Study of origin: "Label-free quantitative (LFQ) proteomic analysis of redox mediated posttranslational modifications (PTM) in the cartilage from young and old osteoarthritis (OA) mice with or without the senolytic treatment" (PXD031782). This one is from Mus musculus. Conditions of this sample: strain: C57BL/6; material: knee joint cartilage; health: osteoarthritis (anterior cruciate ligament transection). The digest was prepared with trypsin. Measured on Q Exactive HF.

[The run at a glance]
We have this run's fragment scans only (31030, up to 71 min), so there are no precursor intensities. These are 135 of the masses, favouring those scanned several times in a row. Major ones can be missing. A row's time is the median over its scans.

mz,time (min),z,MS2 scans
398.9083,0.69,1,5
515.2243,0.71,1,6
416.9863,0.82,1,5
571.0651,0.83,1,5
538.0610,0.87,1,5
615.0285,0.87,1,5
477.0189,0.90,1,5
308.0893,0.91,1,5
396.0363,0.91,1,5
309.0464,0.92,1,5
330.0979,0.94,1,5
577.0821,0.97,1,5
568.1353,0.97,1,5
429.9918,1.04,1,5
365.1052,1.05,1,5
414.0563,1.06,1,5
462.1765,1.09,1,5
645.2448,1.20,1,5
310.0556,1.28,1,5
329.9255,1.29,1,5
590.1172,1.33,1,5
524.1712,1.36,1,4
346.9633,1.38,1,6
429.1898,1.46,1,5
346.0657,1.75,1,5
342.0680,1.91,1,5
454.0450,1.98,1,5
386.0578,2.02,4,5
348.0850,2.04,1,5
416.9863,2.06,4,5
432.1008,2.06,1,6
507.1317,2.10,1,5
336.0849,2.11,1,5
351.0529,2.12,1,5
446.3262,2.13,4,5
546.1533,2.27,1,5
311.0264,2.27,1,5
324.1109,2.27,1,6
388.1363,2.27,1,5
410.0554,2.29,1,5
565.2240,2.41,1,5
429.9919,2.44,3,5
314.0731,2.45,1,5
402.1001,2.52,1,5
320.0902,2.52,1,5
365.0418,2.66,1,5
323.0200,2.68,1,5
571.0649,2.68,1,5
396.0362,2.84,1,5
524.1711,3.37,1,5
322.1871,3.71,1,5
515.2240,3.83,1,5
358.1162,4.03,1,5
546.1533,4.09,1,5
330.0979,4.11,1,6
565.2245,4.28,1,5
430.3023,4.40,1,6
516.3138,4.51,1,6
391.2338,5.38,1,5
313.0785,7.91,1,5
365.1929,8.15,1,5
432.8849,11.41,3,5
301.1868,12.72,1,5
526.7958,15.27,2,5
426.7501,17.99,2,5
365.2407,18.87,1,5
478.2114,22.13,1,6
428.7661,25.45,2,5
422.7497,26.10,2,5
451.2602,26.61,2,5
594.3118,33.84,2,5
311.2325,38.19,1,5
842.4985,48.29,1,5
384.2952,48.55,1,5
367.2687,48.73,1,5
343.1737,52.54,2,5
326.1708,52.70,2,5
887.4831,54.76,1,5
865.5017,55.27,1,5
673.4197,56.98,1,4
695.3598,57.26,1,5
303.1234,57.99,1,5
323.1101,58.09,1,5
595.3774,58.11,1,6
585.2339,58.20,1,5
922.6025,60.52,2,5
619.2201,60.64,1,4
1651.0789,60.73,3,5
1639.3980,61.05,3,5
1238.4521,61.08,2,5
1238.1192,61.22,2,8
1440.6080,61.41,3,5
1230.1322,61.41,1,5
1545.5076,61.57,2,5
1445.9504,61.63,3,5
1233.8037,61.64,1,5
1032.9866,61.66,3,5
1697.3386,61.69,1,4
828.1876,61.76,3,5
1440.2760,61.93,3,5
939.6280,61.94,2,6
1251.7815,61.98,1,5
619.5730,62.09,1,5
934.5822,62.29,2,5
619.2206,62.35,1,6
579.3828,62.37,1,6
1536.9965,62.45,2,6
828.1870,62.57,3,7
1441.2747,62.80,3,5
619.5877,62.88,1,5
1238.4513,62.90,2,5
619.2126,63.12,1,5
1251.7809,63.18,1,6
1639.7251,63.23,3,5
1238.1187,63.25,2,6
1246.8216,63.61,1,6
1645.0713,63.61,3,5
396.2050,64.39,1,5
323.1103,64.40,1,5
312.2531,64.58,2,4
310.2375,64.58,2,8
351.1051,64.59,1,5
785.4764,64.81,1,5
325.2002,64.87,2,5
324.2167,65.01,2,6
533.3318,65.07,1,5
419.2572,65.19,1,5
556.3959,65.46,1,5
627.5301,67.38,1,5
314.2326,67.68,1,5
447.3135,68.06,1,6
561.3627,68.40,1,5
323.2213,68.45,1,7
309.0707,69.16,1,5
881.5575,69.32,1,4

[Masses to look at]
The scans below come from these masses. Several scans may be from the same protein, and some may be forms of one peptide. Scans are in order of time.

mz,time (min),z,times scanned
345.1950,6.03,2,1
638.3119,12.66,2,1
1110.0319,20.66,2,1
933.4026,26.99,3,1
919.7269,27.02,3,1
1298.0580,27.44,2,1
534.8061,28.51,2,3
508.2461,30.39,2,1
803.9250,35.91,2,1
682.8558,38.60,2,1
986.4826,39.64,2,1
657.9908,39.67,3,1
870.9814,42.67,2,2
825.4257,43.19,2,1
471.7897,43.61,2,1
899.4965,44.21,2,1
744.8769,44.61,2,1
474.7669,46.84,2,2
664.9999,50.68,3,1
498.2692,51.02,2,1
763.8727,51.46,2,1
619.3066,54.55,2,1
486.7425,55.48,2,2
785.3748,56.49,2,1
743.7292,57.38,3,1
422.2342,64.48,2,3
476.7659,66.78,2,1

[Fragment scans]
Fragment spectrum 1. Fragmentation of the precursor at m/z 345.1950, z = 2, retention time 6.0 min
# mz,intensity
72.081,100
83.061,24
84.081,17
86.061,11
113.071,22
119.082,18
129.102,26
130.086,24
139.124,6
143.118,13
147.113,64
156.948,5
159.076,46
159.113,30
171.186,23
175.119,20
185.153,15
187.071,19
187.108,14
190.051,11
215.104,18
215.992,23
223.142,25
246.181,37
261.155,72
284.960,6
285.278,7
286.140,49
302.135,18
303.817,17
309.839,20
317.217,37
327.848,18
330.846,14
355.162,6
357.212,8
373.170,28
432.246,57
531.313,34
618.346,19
Peaks accounted for:
  147.113 y1 +K
  246.181 y2 +V
  317.217 y3 +A
  432.246 y4 +D
  531.313 y5 +V
  618.346 y6 +S
  159.076 b2 +AS
  373.170 b4 +VD
  129.102 y1-H2O
  130.086 y1-NH3
  355.162 b4-H2O
  159.113 int(SV-CO)
  187.071 int(DA)
  187.108 int(SV)
  215.104 int(VD)
  286.140 int(VDA)
  302.135 int(SVD)
  72.081 Imm-V
  84.081 Imm-K-NH3
Matches:
1. ASVDAVK (0.99)
Source protein: Collagen alpha-1(VI) chain (Col6a1, Q04857)

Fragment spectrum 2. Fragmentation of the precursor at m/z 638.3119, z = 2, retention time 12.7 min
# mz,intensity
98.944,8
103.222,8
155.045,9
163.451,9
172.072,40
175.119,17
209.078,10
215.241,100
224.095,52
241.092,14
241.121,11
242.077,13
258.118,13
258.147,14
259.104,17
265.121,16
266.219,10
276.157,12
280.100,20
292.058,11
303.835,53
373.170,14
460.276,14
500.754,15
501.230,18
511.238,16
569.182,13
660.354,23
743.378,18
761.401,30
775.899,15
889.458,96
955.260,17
Peaks accounted for:
  276.157 y2 +EK
  460.276 y4 +AI
  660.354 y6 +AE
  761.401 y7 +T
  889.458 y9 +GA
  172.072 b2 +GN
  259.104 b3 +S
  258.147 y2-H2O
  500.754 y10-NH3^2
  155.045 b2-NH3
  241.092 b3-H2O
  242.077 b3-NH3
  373.170 int(ATAE)
Matches:
1. GNSQGATAEAIEK (0.99)
Source protein: Collagen alpha-1(VI) chain (Col6a1, Q04857)

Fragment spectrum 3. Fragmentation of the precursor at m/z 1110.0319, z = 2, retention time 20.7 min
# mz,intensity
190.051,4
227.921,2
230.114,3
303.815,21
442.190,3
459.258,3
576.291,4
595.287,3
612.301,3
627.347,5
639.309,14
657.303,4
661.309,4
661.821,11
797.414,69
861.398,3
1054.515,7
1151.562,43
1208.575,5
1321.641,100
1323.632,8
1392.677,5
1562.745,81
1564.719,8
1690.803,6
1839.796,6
Peaks accounted for:
  459.258 y5
  627.347 y7 +PA
  797.414 y9 +P(ox)G
  1054.515 y12 +P(ox)GS
  1151.562 y13 +P
  576.291 y13^2
  1208.575 y14 +G
  1321.641 y15 +P(ox)
  1392.677 y16 +A
  1562.745 y18 +P(ox)G
  1690.803 y20 +GA
  639.309 b8-H2O
  230.114 int(TGA)
Matches:
1. GETGALGAP(ox)GAP(ox)GPP(ox)GSP(ox)GPAGPTGK (0.40)
Source protein: Collagen alpha-1(II) chain (Col2a1, P28481), if the peptide is right

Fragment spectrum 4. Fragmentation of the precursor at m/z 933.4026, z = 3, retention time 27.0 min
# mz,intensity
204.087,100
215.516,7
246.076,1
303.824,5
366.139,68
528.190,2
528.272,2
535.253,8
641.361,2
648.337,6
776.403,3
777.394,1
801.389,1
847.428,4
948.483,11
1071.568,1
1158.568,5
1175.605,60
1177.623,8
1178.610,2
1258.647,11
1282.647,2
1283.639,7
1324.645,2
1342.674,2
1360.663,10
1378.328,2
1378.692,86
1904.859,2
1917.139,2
Peaks accounted for:
  535.253 y4
  648.337 y5 +I
  776.403 y6 +Q
  847.428 y7 +A
  948.483 y8 +T
  528.272 b5
  641.361 b6 +I
  801.389 b7 +C(cam)
  204.087 ox HexNAc
  366.139 ox HexHexNAc
  528.190 ox Hex2HexNAc
  1175.605 Y0
  1378.692 Y1
Matches:
1. N(HexNAc4Hex5)ITAQIC(cam)IDK (0.90)
Source protein: Collagen alpha-1(VI) chain (Col6a1, Q04857)

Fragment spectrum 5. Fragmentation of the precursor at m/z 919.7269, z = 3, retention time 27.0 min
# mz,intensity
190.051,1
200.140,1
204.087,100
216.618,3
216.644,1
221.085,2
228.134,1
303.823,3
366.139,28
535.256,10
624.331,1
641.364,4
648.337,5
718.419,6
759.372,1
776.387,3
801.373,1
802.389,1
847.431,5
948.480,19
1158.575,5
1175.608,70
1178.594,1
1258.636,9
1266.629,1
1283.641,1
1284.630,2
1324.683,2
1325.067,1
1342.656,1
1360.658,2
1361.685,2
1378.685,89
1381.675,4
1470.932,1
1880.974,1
Peaks accounted for:
  535.256 y4
  648.337 y5 +I
  776.387 y6 +Q
  847.431 y7 +A
  948.480 y8 +T
  228.134 b2 +NI
  641.364 b6
  759.372 y6-NH3
  624.331 b6-NH3
  200.140 a2
  204.087 ox HexNAc
  366.139 ox HexHexNAc
  1175.608 Y0
  1378.685 Y1
Matches:
1. N(HexNAc3Hex6)ITAQIC(cam)IDK (0.90)
Source protein: Collagen alpha-1(VI) chain (Col6a1, Q04857)

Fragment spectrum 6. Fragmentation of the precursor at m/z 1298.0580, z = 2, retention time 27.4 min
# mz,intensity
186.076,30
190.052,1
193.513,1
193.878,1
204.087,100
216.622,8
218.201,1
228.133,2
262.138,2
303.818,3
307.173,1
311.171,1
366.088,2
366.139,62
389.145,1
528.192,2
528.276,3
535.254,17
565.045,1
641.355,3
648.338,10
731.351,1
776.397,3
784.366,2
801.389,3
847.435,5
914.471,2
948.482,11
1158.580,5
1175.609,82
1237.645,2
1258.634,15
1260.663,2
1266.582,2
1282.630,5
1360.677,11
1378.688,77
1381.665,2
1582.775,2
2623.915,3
Peaks accounted for:
  262.138 y2 +DK
  535.254 y4 +C(cam)I
  648.338 y5 +I
  776.397 y6 +Q
  847.435 y7 +A
  948.482 y8 +T
  228.133 b2 +NI
  528.276 b5 +TAQ
  641.355 b6 +I
  801.389 b7 +C(cam)
  914.471 b8 +I
  311.171 b3-H2O
  784.366 b7-NH3
  186.076 ox HexNAc-H2O
  204.087 ox HexNAc
  366.139 ox HexHexNAc
  528.192 ox Hex2HexNAc
  1175.609 Y0
  1378.688 Y1
  389.145 int(C(cam)ID)
Matches:
1. N(HexNAc3Hex5)ITAQIC(cam)IDK (0.90)
Source protein: Collagen alpha-1(VI) chain (Col6a1, Q04857)

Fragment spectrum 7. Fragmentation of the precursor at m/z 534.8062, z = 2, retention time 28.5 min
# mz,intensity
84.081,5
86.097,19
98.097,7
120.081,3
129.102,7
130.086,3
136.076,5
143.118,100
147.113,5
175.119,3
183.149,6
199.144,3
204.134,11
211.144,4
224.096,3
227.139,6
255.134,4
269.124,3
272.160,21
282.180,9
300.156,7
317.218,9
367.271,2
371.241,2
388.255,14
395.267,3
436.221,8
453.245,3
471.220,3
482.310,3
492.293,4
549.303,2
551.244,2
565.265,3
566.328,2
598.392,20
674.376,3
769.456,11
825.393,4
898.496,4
Peaks accounted for:
  147.113 y1 +K
  204.134 y2 +G
  317.218 y3 +L
  388.255 y4 +A
  598.392 y6 +PI
  769.456 y8 +GN
  898.496 y9 +E
  300.156 b2 +(cam)-LE
  471.220 b4 +GN
  129.102 y1-H2O
  130.086 y1-NH3
  551.244 b5-NH3
  143.118 a1
  272.160 a2
  183.149 int(PI-CO)
  211.144 int(PI)
  269.124 int(GNP)
  282.180 int(PIA)
  395.267 int(PIAL)
  84.081 Imm-K-NH3
  86.097 Imm-L/I
Matches:
1. (cam)-LEGNPIALGK (0.90)
Source protein: Mimecan (Ogn, Q62000)

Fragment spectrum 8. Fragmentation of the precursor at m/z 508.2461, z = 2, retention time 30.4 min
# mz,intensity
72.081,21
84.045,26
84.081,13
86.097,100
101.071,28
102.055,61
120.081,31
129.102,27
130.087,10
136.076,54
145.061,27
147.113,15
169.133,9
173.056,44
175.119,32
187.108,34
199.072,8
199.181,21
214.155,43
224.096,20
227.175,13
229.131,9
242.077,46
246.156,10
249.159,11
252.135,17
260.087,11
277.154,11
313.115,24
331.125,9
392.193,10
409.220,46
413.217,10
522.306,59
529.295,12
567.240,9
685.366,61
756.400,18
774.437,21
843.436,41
Peaks accounted for:
  175.119 y1 +R
  246.156 y2 +A
  409.220 y3 +Y
  522.306 y4 +L
  685.366 y5 +Y
  756.400 y6 +A
  843.436 y7 +S
  173.056 b1 +(carb)-E
  260.087 b2 +S
  331.125 b3 +A
  229.131 y2-NH3
  392.193 y3-NH3
  413.217 y7-H2O^2
  242.077 b2-H2O
  313.115 b3-H2O
  145.061 a1
  249.159 int(YL-CO)
  277.154 int(YL)
  84.045 Imm-E-H2O
  86.097 Imm-L/I
  102.055 Imm-E
  136.076 Imm-Y
Matches:
1. (carb)-ESAYLYAR (0.90)
Source protein: Mimecan (Ogn, Q62000)

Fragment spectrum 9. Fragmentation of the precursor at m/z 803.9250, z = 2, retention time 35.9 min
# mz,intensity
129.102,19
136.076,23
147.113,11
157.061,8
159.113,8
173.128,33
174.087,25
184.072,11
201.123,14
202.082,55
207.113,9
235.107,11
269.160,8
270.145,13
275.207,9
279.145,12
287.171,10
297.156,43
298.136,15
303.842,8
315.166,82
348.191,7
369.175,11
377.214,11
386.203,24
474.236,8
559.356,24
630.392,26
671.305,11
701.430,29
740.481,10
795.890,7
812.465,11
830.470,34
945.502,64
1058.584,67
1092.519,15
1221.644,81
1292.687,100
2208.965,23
Peaks accounted for:
  147.113 y1 +K
  275.207 y2 +K
  559.356 y5 +GNL
  630.392 y6 +A
  701.430 y7 +A
  830.470 y8 +E
  945.502 y9 +D
  1058.584 y10 +L
  1221.644 y11 +Y
  1292.687 y12 +A
  202.082 b2 +NS
  315.166 b3 +I
  386.203 b4 +A
  129.102 y1-H2O
  812.465 y8-H2O
  184.072 b2-H2O
  297.156 b3-H2O
  298.136 b3-NH3
  369.175 b4-NH3
  174.087 a2
  287.171 a3
  173.128 int(SI-CO)
  201.123 int(SI)
  207.113 int(AY-CO)
  235.107 int(AY)
  348.191 int(IAY)
  136.076 Imm-Y
Matches:
1. NSIAYLDEAAGNLKK (0.99)
Source protein: Collagen alpha-1(II) chain (Col2a1, P28481)

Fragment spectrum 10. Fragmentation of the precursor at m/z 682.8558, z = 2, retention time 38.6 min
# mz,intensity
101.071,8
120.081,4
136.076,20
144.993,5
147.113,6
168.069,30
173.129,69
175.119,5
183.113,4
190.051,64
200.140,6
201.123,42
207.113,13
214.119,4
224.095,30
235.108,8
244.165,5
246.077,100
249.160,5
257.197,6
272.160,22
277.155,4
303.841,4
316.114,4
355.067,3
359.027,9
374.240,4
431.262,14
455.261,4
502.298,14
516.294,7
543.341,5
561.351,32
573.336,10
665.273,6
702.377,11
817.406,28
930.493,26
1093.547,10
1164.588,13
Peaks accounted for:
  147.113 y1 +K
  374.240 y3 +NL
  431.262 y4 +G
  502.298 y5 +A
  573.336 y6 +A
  702.377 y7 +E
  817.406 y8 +D
  930.493 y9 +L
  1093.547 y10 +Y
  1164.588 y11 +A
  201.123 b2 +SI
  272.160 b3 +A
  183.113 b2-H2O
  173.129 a2
  244.165 a3
  207.113 int(AY-CO)
  235.108 int(AY)
  249.160 int(YL-CO)
  277.155 int(YL)
  316.114 int(DEA)
  136.076 Imm-Y
Matches:
1. SIAYLDEAAGNLK (0.99)
Source protein: Collagen alpha-1(II) chain (Col2a1, P28481)

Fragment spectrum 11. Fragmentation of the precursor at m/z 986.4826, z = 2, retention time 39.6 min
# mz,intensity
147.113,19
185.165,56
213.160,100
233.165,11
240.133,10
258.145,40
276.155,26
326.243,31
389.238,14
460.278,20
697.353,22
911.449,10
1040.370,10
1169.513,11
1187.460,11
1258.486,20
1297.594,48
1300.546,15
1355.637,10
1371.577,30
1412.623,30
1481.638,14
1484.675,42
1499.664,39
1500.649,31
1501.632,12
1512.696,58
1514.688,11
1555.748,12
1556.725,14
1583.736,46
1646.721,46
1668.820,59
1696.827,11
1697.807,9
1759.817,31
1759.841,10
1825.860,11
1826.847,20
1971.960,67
Peaks accounted for:
  147.113 y1 +K
  276.155 y2 +E
  389.238 y3 +I
  460.278 y4 +A
  1412.623 y14
  1499.664 y15 +S
  1646.721 y16 +F
  1759.817 y17 +L
  213.160 b2 +VL
  326.243 b3 +L
  697.353 b6 +FSD(na)
  1512.696 b15
  1583.736 b16 +A
  1696.827 b17 +I
  1825.860 b18 +E
  258.145 y2-H2O
  1481.638 y15-H2O
  185.165 a2
  1555.748 a16
  1668.820 a17
  1971.960 parent
Matches:
1. VLLFSDGNSQGATAEAIEK with a sodium ion in place of a proton (+21.982 Da); the site is not settled (0.90)
Source protein: Collagen alpha-1(VI) chain (Col6a1, Q04857)

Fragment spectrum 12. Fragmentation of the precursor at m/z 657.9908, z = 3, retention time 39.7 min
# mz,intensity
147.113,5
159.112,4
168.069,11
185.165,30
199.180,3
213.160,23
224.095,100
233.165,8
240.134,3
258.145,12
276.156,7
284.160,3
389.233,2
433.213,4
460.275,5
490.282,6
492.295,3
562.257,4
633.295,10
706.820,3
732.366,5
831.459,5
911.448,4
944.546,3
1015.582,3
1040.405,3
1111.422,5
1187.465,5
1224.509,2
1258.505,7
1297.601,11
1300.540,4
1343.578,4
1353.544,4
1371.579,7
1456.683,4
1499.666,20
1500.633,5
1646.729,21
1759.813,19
The same neutral mass and time as scan 11, whose b2, y2, y3, y4, y15, y16 and y17 are here too. So this is probably the same peptide, though this scan can't settle it alone.
Peaks accounted for: none
Matches: unassigned

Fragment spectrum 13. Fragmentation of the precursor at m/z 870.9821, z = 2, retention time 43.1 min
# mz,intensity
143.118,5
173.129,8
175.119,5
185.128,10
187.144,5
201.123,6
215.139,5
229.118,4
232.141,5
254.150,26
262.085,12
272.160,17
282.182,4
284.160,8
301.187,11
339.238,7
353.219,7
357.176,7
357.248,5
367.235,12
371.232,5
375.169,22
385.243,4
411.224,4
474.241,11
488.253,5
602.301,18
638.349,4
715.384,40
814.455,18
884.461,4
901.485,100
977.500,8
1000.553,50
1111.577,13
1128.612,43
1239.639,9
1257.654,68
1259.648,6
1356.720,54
Peaks accounted for:
  175.119 y1 +R
  232.141 y2 +G
  474.241 y4 +NQ
  602.301 y5 +Q
  715.384 y6 +L
  814.455 y7 +V
  901.485 y8 +S
  1000.553 y9 +V
  1128.612 y10 +Q
  1257.654 y11 +E
  1356.720 y12 +V
  185.128 b2 +LA
  272.160 b3 +S
  385.243 b4 +I
  884.461 y8-NH3
  1111.577 y10-NH3
  1239.639 y11-H2O
  254.150 b3-H2O
  367.235 b4-H2O
  357.248 a4
  173.129 int(SI-CO)
  201.123 int(SI)
  229.118 int(VE)
  357.176 int(VEQ)
Matches:
1. LASIVEQVSVLQNQGR (0.99)
Source protein: Delta-1-pyrroline-5-carboxylate synthase (Aldh18a1, Q9Z110)

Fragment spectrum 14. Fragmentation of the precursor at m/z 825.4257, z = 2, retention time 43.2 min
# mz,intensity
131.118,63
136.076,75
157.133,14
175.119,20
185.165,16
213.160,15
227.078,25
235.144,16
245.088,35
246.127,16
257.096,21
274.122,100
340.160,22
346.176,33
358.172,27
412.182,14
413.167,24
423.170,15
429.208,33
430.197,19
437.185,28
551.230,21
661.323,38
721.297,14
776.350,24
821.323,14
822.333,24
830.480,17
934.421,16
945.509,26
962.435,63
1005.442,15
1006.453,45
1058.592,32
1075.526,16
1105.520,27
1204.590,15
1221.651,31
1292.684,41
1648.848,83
Peaks accounted for: none
Matches: unassigned

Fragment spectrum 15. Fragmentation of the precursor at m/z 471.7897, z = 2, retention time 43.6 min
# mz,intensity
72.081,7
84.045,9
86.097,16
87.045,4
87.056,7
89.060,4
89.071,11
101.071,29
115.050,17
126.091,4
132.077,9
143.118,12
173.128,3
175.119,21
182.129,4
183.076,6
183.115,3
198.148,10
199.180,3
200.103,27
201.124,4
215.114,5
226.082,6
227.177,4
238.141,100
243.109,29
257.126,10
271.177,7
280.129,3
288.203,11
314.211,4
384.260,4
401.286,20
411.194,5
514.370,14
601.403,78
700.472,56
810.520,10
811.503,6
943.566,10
Peaks accounted for:
  175.119 y1 +R
  288.203 y2 +I
  401.286 y3 +L
  514.370 y4 +L
  601.403 y5 +S
  700.472 y6 +V
  115.050 b1 +(carb)-A
  243.109 b2 +Q
  271.177 y2-NH3
  384.260 y3-NH3
  810.520 y7-H2O
  811.503 y7-NH3
  226.082 b2-NH3
  411.194 b4-H2O
  87.056 a1
  215.114 a2
  173.128 int(SL-CO)
  183.115 int(SL-H2O)
  199.180 int(LL-CO)
  201.124 int(SL)
  227.177 int(LL)
  72.081 Imm-V
  84.045 Imm-Q-NH3
  86.097 Imm-L/I
  101.071 Imm-Q
Matches:
1. (carb)-AQVSLLIR (0.90)
Source protein: Prohibitin-2 (Phb2, O35129)

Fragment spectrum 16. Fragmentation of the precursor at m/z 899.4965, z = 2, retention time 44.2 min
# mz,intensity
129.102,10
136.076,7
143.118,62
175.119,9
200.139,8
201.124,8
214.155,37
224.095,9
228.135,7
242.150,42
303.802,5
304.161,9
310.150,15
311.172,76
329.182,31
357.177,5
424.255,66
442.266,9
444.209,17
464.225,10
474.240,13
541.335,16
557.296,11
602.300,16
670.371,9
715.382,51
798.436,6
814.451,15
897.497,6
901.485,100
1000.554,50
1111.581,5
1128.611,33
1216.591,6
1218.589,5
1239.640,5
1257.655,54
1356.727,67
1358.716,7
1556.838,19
Compared with scan 13, the neutral mass is about 57.03 Da heavier. The peaks in common include scan 13's y5, y6, y7, y8, y9, y10, y11 and y12. Shifted by that mass: scan 13's b2 to 242.150, b3 to 329.182, b4 to 442.266.
Peaks accounted for:
  175.119 y1 +R
  474.240 y4 +NQG
  602.300 y5 +Q
  715.382 y6 +L
  814.451 y7 +V
  901.485 y8 +S
  1000.554 y9 +V
  1128.611 y10 +Q
  1257.655 y11 +E
  1356.727 y12 +V
  1556.838 y14 +SI
  242.150 b2 +(cam)-LA
  329.182 b3 +S
  442.266 b4 +I
  541.335 b5 +V
  670.371 b6 +E
  798.436 b7 +Q
  897.497 b8 +V
  1111.581 y10-NH3
  1239.640 y11-H2O
  311.172 b3-H2O
  424.255 b4-H2O
  143.118 a1
  214.155 a2
  200.139 int(QV-CO)
  201.124 int(SI)
  228.135 int(QV)
  357.177 int(VEQ)
  444.209 int(EQVS)
Matches:
1. (cam)-LASIVEQVSVLQNQGR (0.65)
Source protein: Delta-1-pyrroline-5-carboxylate synthase (Aldh18a1, Q9Z110), if the peptide is right

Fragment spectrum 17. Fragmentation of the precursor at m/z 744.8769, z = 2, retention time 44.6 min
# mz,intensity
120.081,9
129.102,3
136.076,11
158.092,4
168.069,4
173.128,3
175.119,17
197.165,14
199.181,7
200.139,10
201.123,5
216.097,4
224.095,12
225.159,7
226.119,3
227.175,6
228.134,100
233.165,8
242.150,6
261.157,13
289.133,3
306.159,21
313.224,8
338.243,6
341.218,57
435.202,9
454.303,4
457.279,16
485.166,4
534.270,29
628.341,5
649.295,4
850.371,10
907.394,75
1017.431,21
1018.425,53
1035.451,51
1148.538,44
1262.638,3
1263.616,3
Peaks accounted for:
  175.119 y1 +R
  306.159 y2 +M
  435.202 y3 +E
  534.270 y4 +V
  649.295 y5 +D
  850.371 y7 +SN
  907.394 y8 +G
  1035.451 y9 +Q
  1148.538 y10 +I
  228.134 b2 +(carb)-AL
  341.218 b3 +L
  454.303 b4 +I
  158.092 y1-NH3
  289.133 y2-NH3
  1018.425 y9-NH3
  200.139 a2
  313.224 a3
  199.181 int(LL-CO)
  227.175 int(LL)
  242.150 int(IQ)
Matches:
1. (carb)-ALLIQGSNDVEMR (0.85)
Source protein: Collagen alpha-1(II) chain (Col2a1, P28481)

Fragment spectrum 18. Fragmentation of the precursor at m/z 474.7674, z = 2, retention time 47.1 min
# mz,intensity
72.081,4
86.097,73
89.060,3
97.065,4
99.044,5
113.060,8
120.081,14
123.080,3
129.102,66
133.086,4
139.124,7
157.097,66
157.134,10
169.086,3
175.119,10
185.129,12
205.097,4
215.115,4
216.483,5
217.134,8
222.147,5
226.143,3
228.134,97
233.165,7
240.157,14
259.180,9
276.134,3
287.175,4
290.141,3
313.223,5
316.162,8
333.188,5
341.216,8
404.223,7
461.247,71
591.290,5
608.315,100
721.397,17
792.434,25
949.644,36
Peaks accounted for:
  175.119 y1 +R
  333.188 y3 +TG
  404.223 y4 +A
  461.247 y5 +G
  608.315 y6 +F
  721.397 y7 +I
  792.434 y8 +A
  157.097 b1 +(carb)-I
  228.134 b2 +A
  341.216 b3 +I
  215.115 y2-NH3
  316.162 y3-NH3
  591.290 y6-NH3
  129.102 a1
  313.223 a3
  157.134 int(AI-CO)
  185.129 int(AI)
  205.097 int(FG)
  276.134 int(FGA)
  86.097 Imm-L/I
  120.081 Imm-F
Matches:
1. (carb)-IAIFGATGR (0.90)
Source protein: Flavin reductase (NADPH) (Blvrb, Q923D2)

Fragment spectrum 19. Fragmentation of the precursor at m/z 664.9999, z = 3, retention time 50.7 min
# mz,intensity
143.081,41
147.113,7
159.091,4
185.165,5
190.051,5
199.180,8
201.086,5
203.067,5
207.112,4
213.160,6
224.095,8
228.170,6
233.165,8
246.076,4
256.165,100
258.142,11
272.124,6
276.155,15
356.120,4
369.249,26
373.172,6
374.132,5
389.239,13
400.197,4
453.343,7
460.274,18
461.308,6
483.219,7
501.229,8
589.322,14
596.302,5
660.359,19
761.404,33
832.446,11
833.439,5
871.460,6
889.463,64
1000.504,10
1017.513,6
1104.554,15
Against scan 11, this peptide measures about 21.03 Da heavier. Recurring here: that scan's y1, y2, y3 and y4.
Peaks accounted for:
  147.113 y1 +K
  276.155 y2 +E
  389.239 y3 +I
  460.274 y4 +A
  589.322 y5 +E
  660.359 y6 +A
  761.404 y7 +T
  832.446 y8 +A
  889.463 y9 +G
  1017.513 y10 +Q
  1104.554 y11 +S
  143.081 b1 +(carb)-V
  256.165 b2 +L
  369.249 b3 +L
  258.142 y2-H2O
  871.460 y9-H2O
  228.170 a2
  201.086 int(AE)
  203.067 int(SD)
  272.124 int(AEA)
  373.172 int(ATAE)
  374.132 int(SDGN)
Matches:
1. (carb)-VLLFSDGNSQGATAEAIEK (0.90)
Source protein: Collagen alpha-1(VI) chain (Col6a1, Q04857)

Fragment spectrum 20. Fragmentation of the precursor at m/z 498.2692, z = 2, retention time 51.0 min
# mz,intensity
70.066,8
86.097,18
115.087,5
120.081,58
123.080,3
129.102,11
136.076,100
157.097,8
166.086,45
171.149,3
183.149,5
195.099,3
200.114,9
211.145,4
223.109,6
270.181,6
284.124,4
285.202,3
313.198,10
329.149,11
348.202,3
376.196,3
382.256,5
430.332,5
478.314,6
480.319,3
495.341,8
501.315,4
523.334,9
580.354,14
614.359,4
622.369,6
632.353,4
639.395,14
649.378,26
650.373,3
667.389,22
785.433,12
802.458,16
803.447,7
Peaks accounted for:
  166.086 y1 +F
  329.149 y2 +Y
  200.114 b1 +(carb)-R
  313.198 b2 +L
  523.334 b4 +PI
  580.354 b5 +G
  667.389 b6 +S
  649.378 b6-H2O
  285.202 a2
  382.256 a3
  495.341 a4
  639.395 a6
  183.149 int(LP-CO)
  211.145 int(LP)
  70.066 Imm-P
  86.097 Imm-L/I
  120.081 Imm-F
  136.076 Imm-Y
Matches:
1. (carb)-RLPIGSYF (0.85)
Source protein: Mimecan (Ogn, Q62000)

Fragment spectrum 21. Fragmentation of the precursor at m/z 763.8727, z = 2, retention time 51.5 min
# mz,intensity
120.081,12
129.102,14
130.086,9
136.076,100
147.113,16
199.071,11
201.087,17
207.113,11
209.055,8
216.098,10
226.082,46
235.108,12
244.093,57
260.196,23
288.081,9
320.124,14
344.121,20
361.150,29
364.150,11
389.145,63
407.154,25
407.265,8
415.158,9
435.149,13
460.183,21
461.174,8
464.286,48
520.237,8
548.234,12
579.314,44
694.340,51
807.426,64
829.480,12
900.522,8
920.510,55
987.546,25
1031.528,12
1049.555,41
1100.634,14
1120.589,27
Peaks accounted for:
  147.113 y1 +K
  260.196 y2 +L
  407.265 y3 +F
  464.286 y4 +G
  579.314 y5 +D
  694.340 y6 +D
  807.426 y7 +L
  920.510 y8 +L
  1049.555 y9 +E
  1120.589 y10 +A
  244.093 b2 +EN
  407.154 b3 +Y
  129.102 y1-H2O
  130.086 y1-NH3
  226.082 b2-H2O
  389.145 b3-H2O
  460.183 b4-H2O
  216.098 a2
  201.087 int(AE)
  207.113 int(YA-CO)
  235.108 int(YA)
  288.081 int(DDG)
  320.124 int(DGF)
  364.150 int(YAE)
  435.149 int(DDGF)
  120.081 Imm-F
  136.076 Imm-Y
Matches:
1. ENYAELLDDGFLK (0.99)
Source protein: Collagen alpha-1(VI) chain (Col6a1, Q04857)

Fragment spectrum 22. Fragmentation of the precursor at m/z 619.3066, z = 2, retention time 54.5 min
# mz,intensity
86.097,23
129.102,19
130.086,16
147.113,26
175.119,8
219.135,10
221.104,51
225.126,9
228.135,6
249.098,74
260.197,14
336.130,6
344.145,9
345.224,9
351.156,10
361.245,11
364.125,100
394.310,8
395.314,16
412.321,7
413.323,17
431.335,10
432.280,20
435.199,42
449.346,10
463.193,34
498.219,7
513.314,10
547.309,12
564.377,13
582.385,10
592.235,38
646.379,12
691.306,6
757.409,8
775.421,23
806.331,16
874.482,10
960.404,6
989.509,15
Peaks accounted for:
  147.113 y1 +K
  260.197 y2 +L
  361.245 y3 +T
  432.280 y4 +A
  547.309 y5 +D
  646.379 y6 +V
  775.421 y7 +E
  874.482 y8 +V
  989.509 y9 +D
  249.098 b2 +(pyro)-QH
  364.125 b3 +D
  463.193 b4 +V
  592.235 b5 +E
  691.306 b6 +V
  806.331 b7 +D
  129.102 y1-H2O
  130.086 y1-NH3
  757.409 y7-H2O
  960.404 b9-H2O
  221.104 a2
  336.130 a3
  435.199 a4
  344.145 int(DVE)
  86.097 Imm-L/I
Matches:
1. (pyro)-QHDVEVDATLK (0.99)
Source protein: Collagen alpha-1(II) chain (Col2a1, P28481)

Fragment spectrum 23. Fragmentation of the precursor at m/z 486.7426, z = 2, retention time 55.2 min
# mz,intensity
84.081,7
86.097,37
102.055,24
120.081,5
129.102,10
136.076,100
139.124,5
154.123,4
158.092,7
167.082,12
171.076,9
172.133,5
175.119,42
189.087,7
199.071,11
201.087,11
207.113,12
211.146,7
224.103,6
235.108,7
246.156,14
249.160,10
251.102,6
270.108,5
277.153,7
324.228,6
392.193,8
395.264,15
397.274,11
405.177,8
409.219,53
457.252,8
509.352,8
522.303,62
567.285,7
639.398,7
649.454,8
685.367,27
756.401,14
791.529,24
Against scan 8, the neutral mass is about 43.01 Da lighter. The peaks in common include that scan's y1, y2, y3, y4, y5 and y6.
Peaks accounted for:
  175.119 y1 +R
  246.156 y2 +A
  409.219 y3 +Y
  522.303 y4 +L
  685.367 y5 +Y
  756.401 y6 +A
  158.092 y1-NH3
  392.193 y3-NH3
  199.071 b2-H2O
  270.108 b3-H2O
  102.055 a1
  189.087 a2
  207.113 int(AY-CO)
  235.108 int(AY)
  249.160 int(YL-CO)
  277.153 int(YL)
  86.097 Imm-L/I
  136.076 Imm-Y
Matches:
1. ESAYLYAR (0.99)
Source protein: Mimecan (Ogn, Q62000)

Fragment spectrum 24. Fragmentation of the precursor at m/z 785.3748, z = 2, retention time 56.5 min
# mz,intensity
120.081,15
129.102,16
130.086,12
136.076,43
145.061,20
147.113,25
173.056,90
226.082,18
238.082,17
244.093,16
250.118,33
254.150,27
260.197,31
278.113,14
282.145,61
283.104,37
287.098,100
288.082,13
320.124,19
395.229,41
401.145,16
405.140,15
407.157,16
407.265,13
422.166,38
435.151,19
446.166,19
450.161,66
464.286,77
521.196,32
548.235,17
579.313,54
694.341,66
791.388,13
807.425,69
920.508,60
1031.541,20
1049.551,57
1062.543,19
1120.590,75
Against scan 21, this peptide measures about 43.00 Da heavier. Recurring here: scan 21's y3, y4, y5, y6, y7, y8, y9 and y10. Shifted by that mass: scan 21's b2 to 287.098, b3 to 450.161.
Peaks accounted for:
  147.113 y1 +K
  260.197 y2 +L
  407.265 y3 +F
  464.286 y4 +G
  579.313 y5 +D
  694.341 y6 +D
  807.425 y7 +L
  920.508 y8 +L
  1049.551 y9 +E
  1120.590 y10 +A
  173.056 b1 +(carb)-E
  287.098 b2 +N
  450.161 b3 +Y
  521.196 b4 +A
  129.102 y1-H2O
  130.086 y1-NH3
  1031.541 y9-H2O
  145.061 a1
  422.166 a3
  250.118 int(NY-CO)
  278.113 int(NY)
  288.082 int(DDG)
  320.124 int(DGF)
  435.151 int(DDGF)
  120.081 Imm-F
  136.076 Imm-Y
Matches:
1. (carb)-ENYAELLDDGFLK (0.90)
Source protein: Collagen alpha-1(VI) chain (Col6a1, Q04857)

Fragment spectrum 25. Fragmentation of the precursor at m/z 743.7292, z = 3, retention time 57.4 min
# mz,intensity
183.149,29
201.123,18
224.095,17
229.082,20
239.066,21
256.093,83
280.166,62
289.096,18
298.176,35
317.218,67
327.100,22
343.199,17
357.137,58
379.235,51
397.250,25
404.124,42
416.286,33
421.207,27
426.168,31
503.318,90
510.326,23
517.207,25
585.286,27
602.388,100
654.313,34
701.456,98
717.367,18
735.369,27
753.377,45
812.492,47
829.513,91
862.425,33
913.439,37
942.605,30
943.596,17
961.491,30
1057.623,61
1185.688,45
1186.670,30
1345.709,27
Peaks accounted for:
  317.218 y3 +GIK
  416.286 y4 +V
  503.318 y5 +S
  602.388 y6 +V
  701.456 y7 +V
  829.513 y8 +Q
  942.605 y9 +I
  1057.623 y10 +D
  1185.688 y12 +GA
  1345.709 y13 +C(cam)
  585.286 b5
  812.492 y8-NH3
  256.093 b2-H2O
  357.137 b3-H2O
  654.313 b6-H2O
  753.377 b7-H2O
  201.123 int(LS)
  280.166 int(PLS-H2O)
  289.096 int(C(cam)GA)
  298.176 int(PLS)
  343.199 int(VSVG)
  404.124 int(C(cam)GAD)
  510.326 int(PLSVL)
Matches:
1. (cam)-DTTPLSVLC(cam)GADIQVVSVGIK (0.60)
2. D(cam)TTPLSVLC(cam)GADIQVVSVGIK (0.05)
Same sequence; the site is what is uncertain.
Source protein: Collagen alpha-1(VI) chain (Col6a1, Q04857), if the peptide is right

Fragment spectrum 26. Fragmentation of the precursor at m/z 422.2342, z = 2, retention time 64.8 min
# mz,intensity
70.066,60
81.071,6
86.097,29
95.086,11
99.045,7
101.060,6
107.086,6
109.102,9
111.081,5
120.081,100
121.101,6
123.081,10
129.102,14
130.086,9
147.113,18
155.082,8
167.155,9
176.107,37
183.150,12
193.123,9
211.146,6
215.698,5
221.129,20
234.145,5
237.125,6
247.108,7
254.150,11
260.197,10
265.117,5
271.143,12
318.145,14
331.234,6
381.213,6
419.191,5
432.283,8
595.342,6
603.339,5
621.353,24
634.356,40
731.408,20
Peaks accounted for:
  147.113 y1 +K
  260.197 y2 +L
  331.234 y3 +A
  432.283 y4 +T
  595.342 y5 +Y
  129.102 y1-H2O
  130.086 y1-NH3
  221.129 a2
  86.097 Imm-L/I
  120.081 Imm-F
Matches:
1. FTYTALK (0.99)
Source protein: Collagen alpha-1(II) chain (Col2a1, P28481)

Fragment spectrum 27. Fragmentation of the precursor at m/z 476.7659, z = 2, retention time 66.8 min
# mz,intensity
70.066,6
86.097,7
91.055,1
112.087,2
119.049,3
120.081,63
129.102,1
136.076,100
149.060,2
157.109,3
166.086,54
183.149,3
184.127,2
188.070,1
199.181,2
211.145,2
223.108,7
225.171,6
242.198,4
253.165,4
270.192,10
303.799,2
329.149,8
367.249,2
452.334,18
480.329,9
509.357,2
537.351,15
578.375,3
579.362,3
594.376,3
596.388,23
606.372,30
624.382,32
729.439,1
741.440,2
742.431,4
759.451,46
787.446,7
Relative to scan 20, the neutral mass is about 43.01 Da lighter. Shared peaks include that scan's y1 and y2. Moved by the same mass: that scan's b2 to 270.192, b4 to 480.329, b5 to 537.351, b6 to 624.382.
Peaks accounted for:
  166.086 y1 +F
  329.149 y2 +Y
  270.192 b2 +RL
  367.249 b3 +P
  480.329 b4 +I
  537.351 b5 +G
  624.382 b6 +S
  787.446 b7 +Y
  253.165 b2-NH3
  606.372 b6-H2O
  242.198 a2
  452.334 a4
  509.357 a5
  596.388 a6
  759.451 a7
  183.149 int(LP-CO)
  211.145 int(LP)
  70.066 Imm-P
  86.097 Imm-L/I
  112.087 Imm-R-NH3
  120.081 Imm-F
  136.076 Imm-Y
Matches:
1. RLPIGSYF (0.99)
Source protein: Mimecan (Ogn, Q62000)

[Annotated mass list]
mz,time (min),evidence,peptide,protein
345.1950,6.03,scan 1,ASVDAVK,Col6a1
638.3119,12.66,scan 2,GNSQGATAEAIEK,Col6a1
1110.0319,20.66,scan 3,GETGALGAP(ox)GAP(ox)GPP(ox)GSP(ox)GPAGPTGK (only a guess),"Col2a1, if the peptide is right"
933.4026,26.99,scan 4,N(HexNAc4Hex5)ITAQIC(cam)IDK,Col6a1
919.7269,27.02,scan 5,N(HexNAc3Hex6)ITAQIC(cam)IDK,Col6a1
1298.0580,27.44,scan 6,N(HexNAc3Hex5)ITAQIC(cam)IDK,Col6a1
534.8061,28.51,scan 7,(cam)-LEGNPIALGK,Ogn
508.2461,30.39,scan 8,(carb)-ESAYLYAR,Ogn
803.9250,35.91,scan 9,NSIAYLDEAAGNLKK,Col2a1
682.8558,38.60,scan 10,SIAYLDEAAGNLK,Col2a1
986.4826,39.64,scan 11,"VLLFSDGNSQGATAEAIEK plus a sodium ion in place of a proton (+21.982 Da), site not determined",Col6a1
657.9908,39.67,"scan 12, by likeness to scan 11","VLLFSDGNSQGATAEAIEK and a sodium ion in place of a proton (+21.982 Da), position not fixed by the fragments",Col6a1
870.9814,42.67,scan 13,LASIVEQVSVLQNQGR,Aldh18a1
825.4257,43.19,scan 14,not assigned,-
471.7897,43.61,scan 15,(carb)-AQVSLLIR,Phb2
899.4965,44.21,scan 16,(cam)-LASIVEQVSVLQNQGR (uncertain),"Aldh18a1, if the peptide is right"
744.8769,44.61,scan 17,(carb)-ALLIQGSNDVEMR,Col2a1
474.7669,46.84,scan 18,(carb)-IAIFGATGR,Blvrb
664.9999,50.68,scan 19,(carb)-VLLFSDGNSQGATAEAIEK,Col6a1
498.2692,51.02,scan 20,(carb)-RLPIGSYF,Ogn
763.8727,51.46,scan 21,ENYAELLDDGFLK,Col6a1
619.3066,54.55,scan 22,(pyro)-QHDVEVDATLK,Col2a1
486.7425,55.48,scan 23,ESAYLYAR,Ogn
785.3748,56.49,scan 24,(carb)-ENYAELLDDGFLK,Col6a1
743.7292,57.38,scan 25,(cam)-DTTPLSVLC(cam)GADIQVVSVGIK (uncertain),"Col6a1, if the peptide is right"
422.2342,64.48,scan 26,FTYTALK,Col2a1
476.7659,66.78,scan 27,RLPIGSYF,Ogn

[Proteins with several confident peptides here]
- Scans 1, 2, 4, 5, 6, 11, 19, 21 and 24: 5 peptides of Collagen alpha-1(VI) chain (Col6a1, Q04857). These scans cover residues 114-120, 788-810 and 936-954 of its 1025 residues. Scan 25 may belong here too.
- Scans 7, 8, 20, 23 and 27: 3 peptides of Mimecan (Ogn, Q62000). These scans cover residues 120-127, 272-281 and 291-298 of its 298 residues.
- Scans 9, 10, 17, 22 and 26: 5 peptides of Collagen alpha-1(II) chain (Col2a1, P28481). These scans cover residues 1250-1260, 1395-1422 and 1429-1435 of its 1487 residues. Scan 3 may belong here too.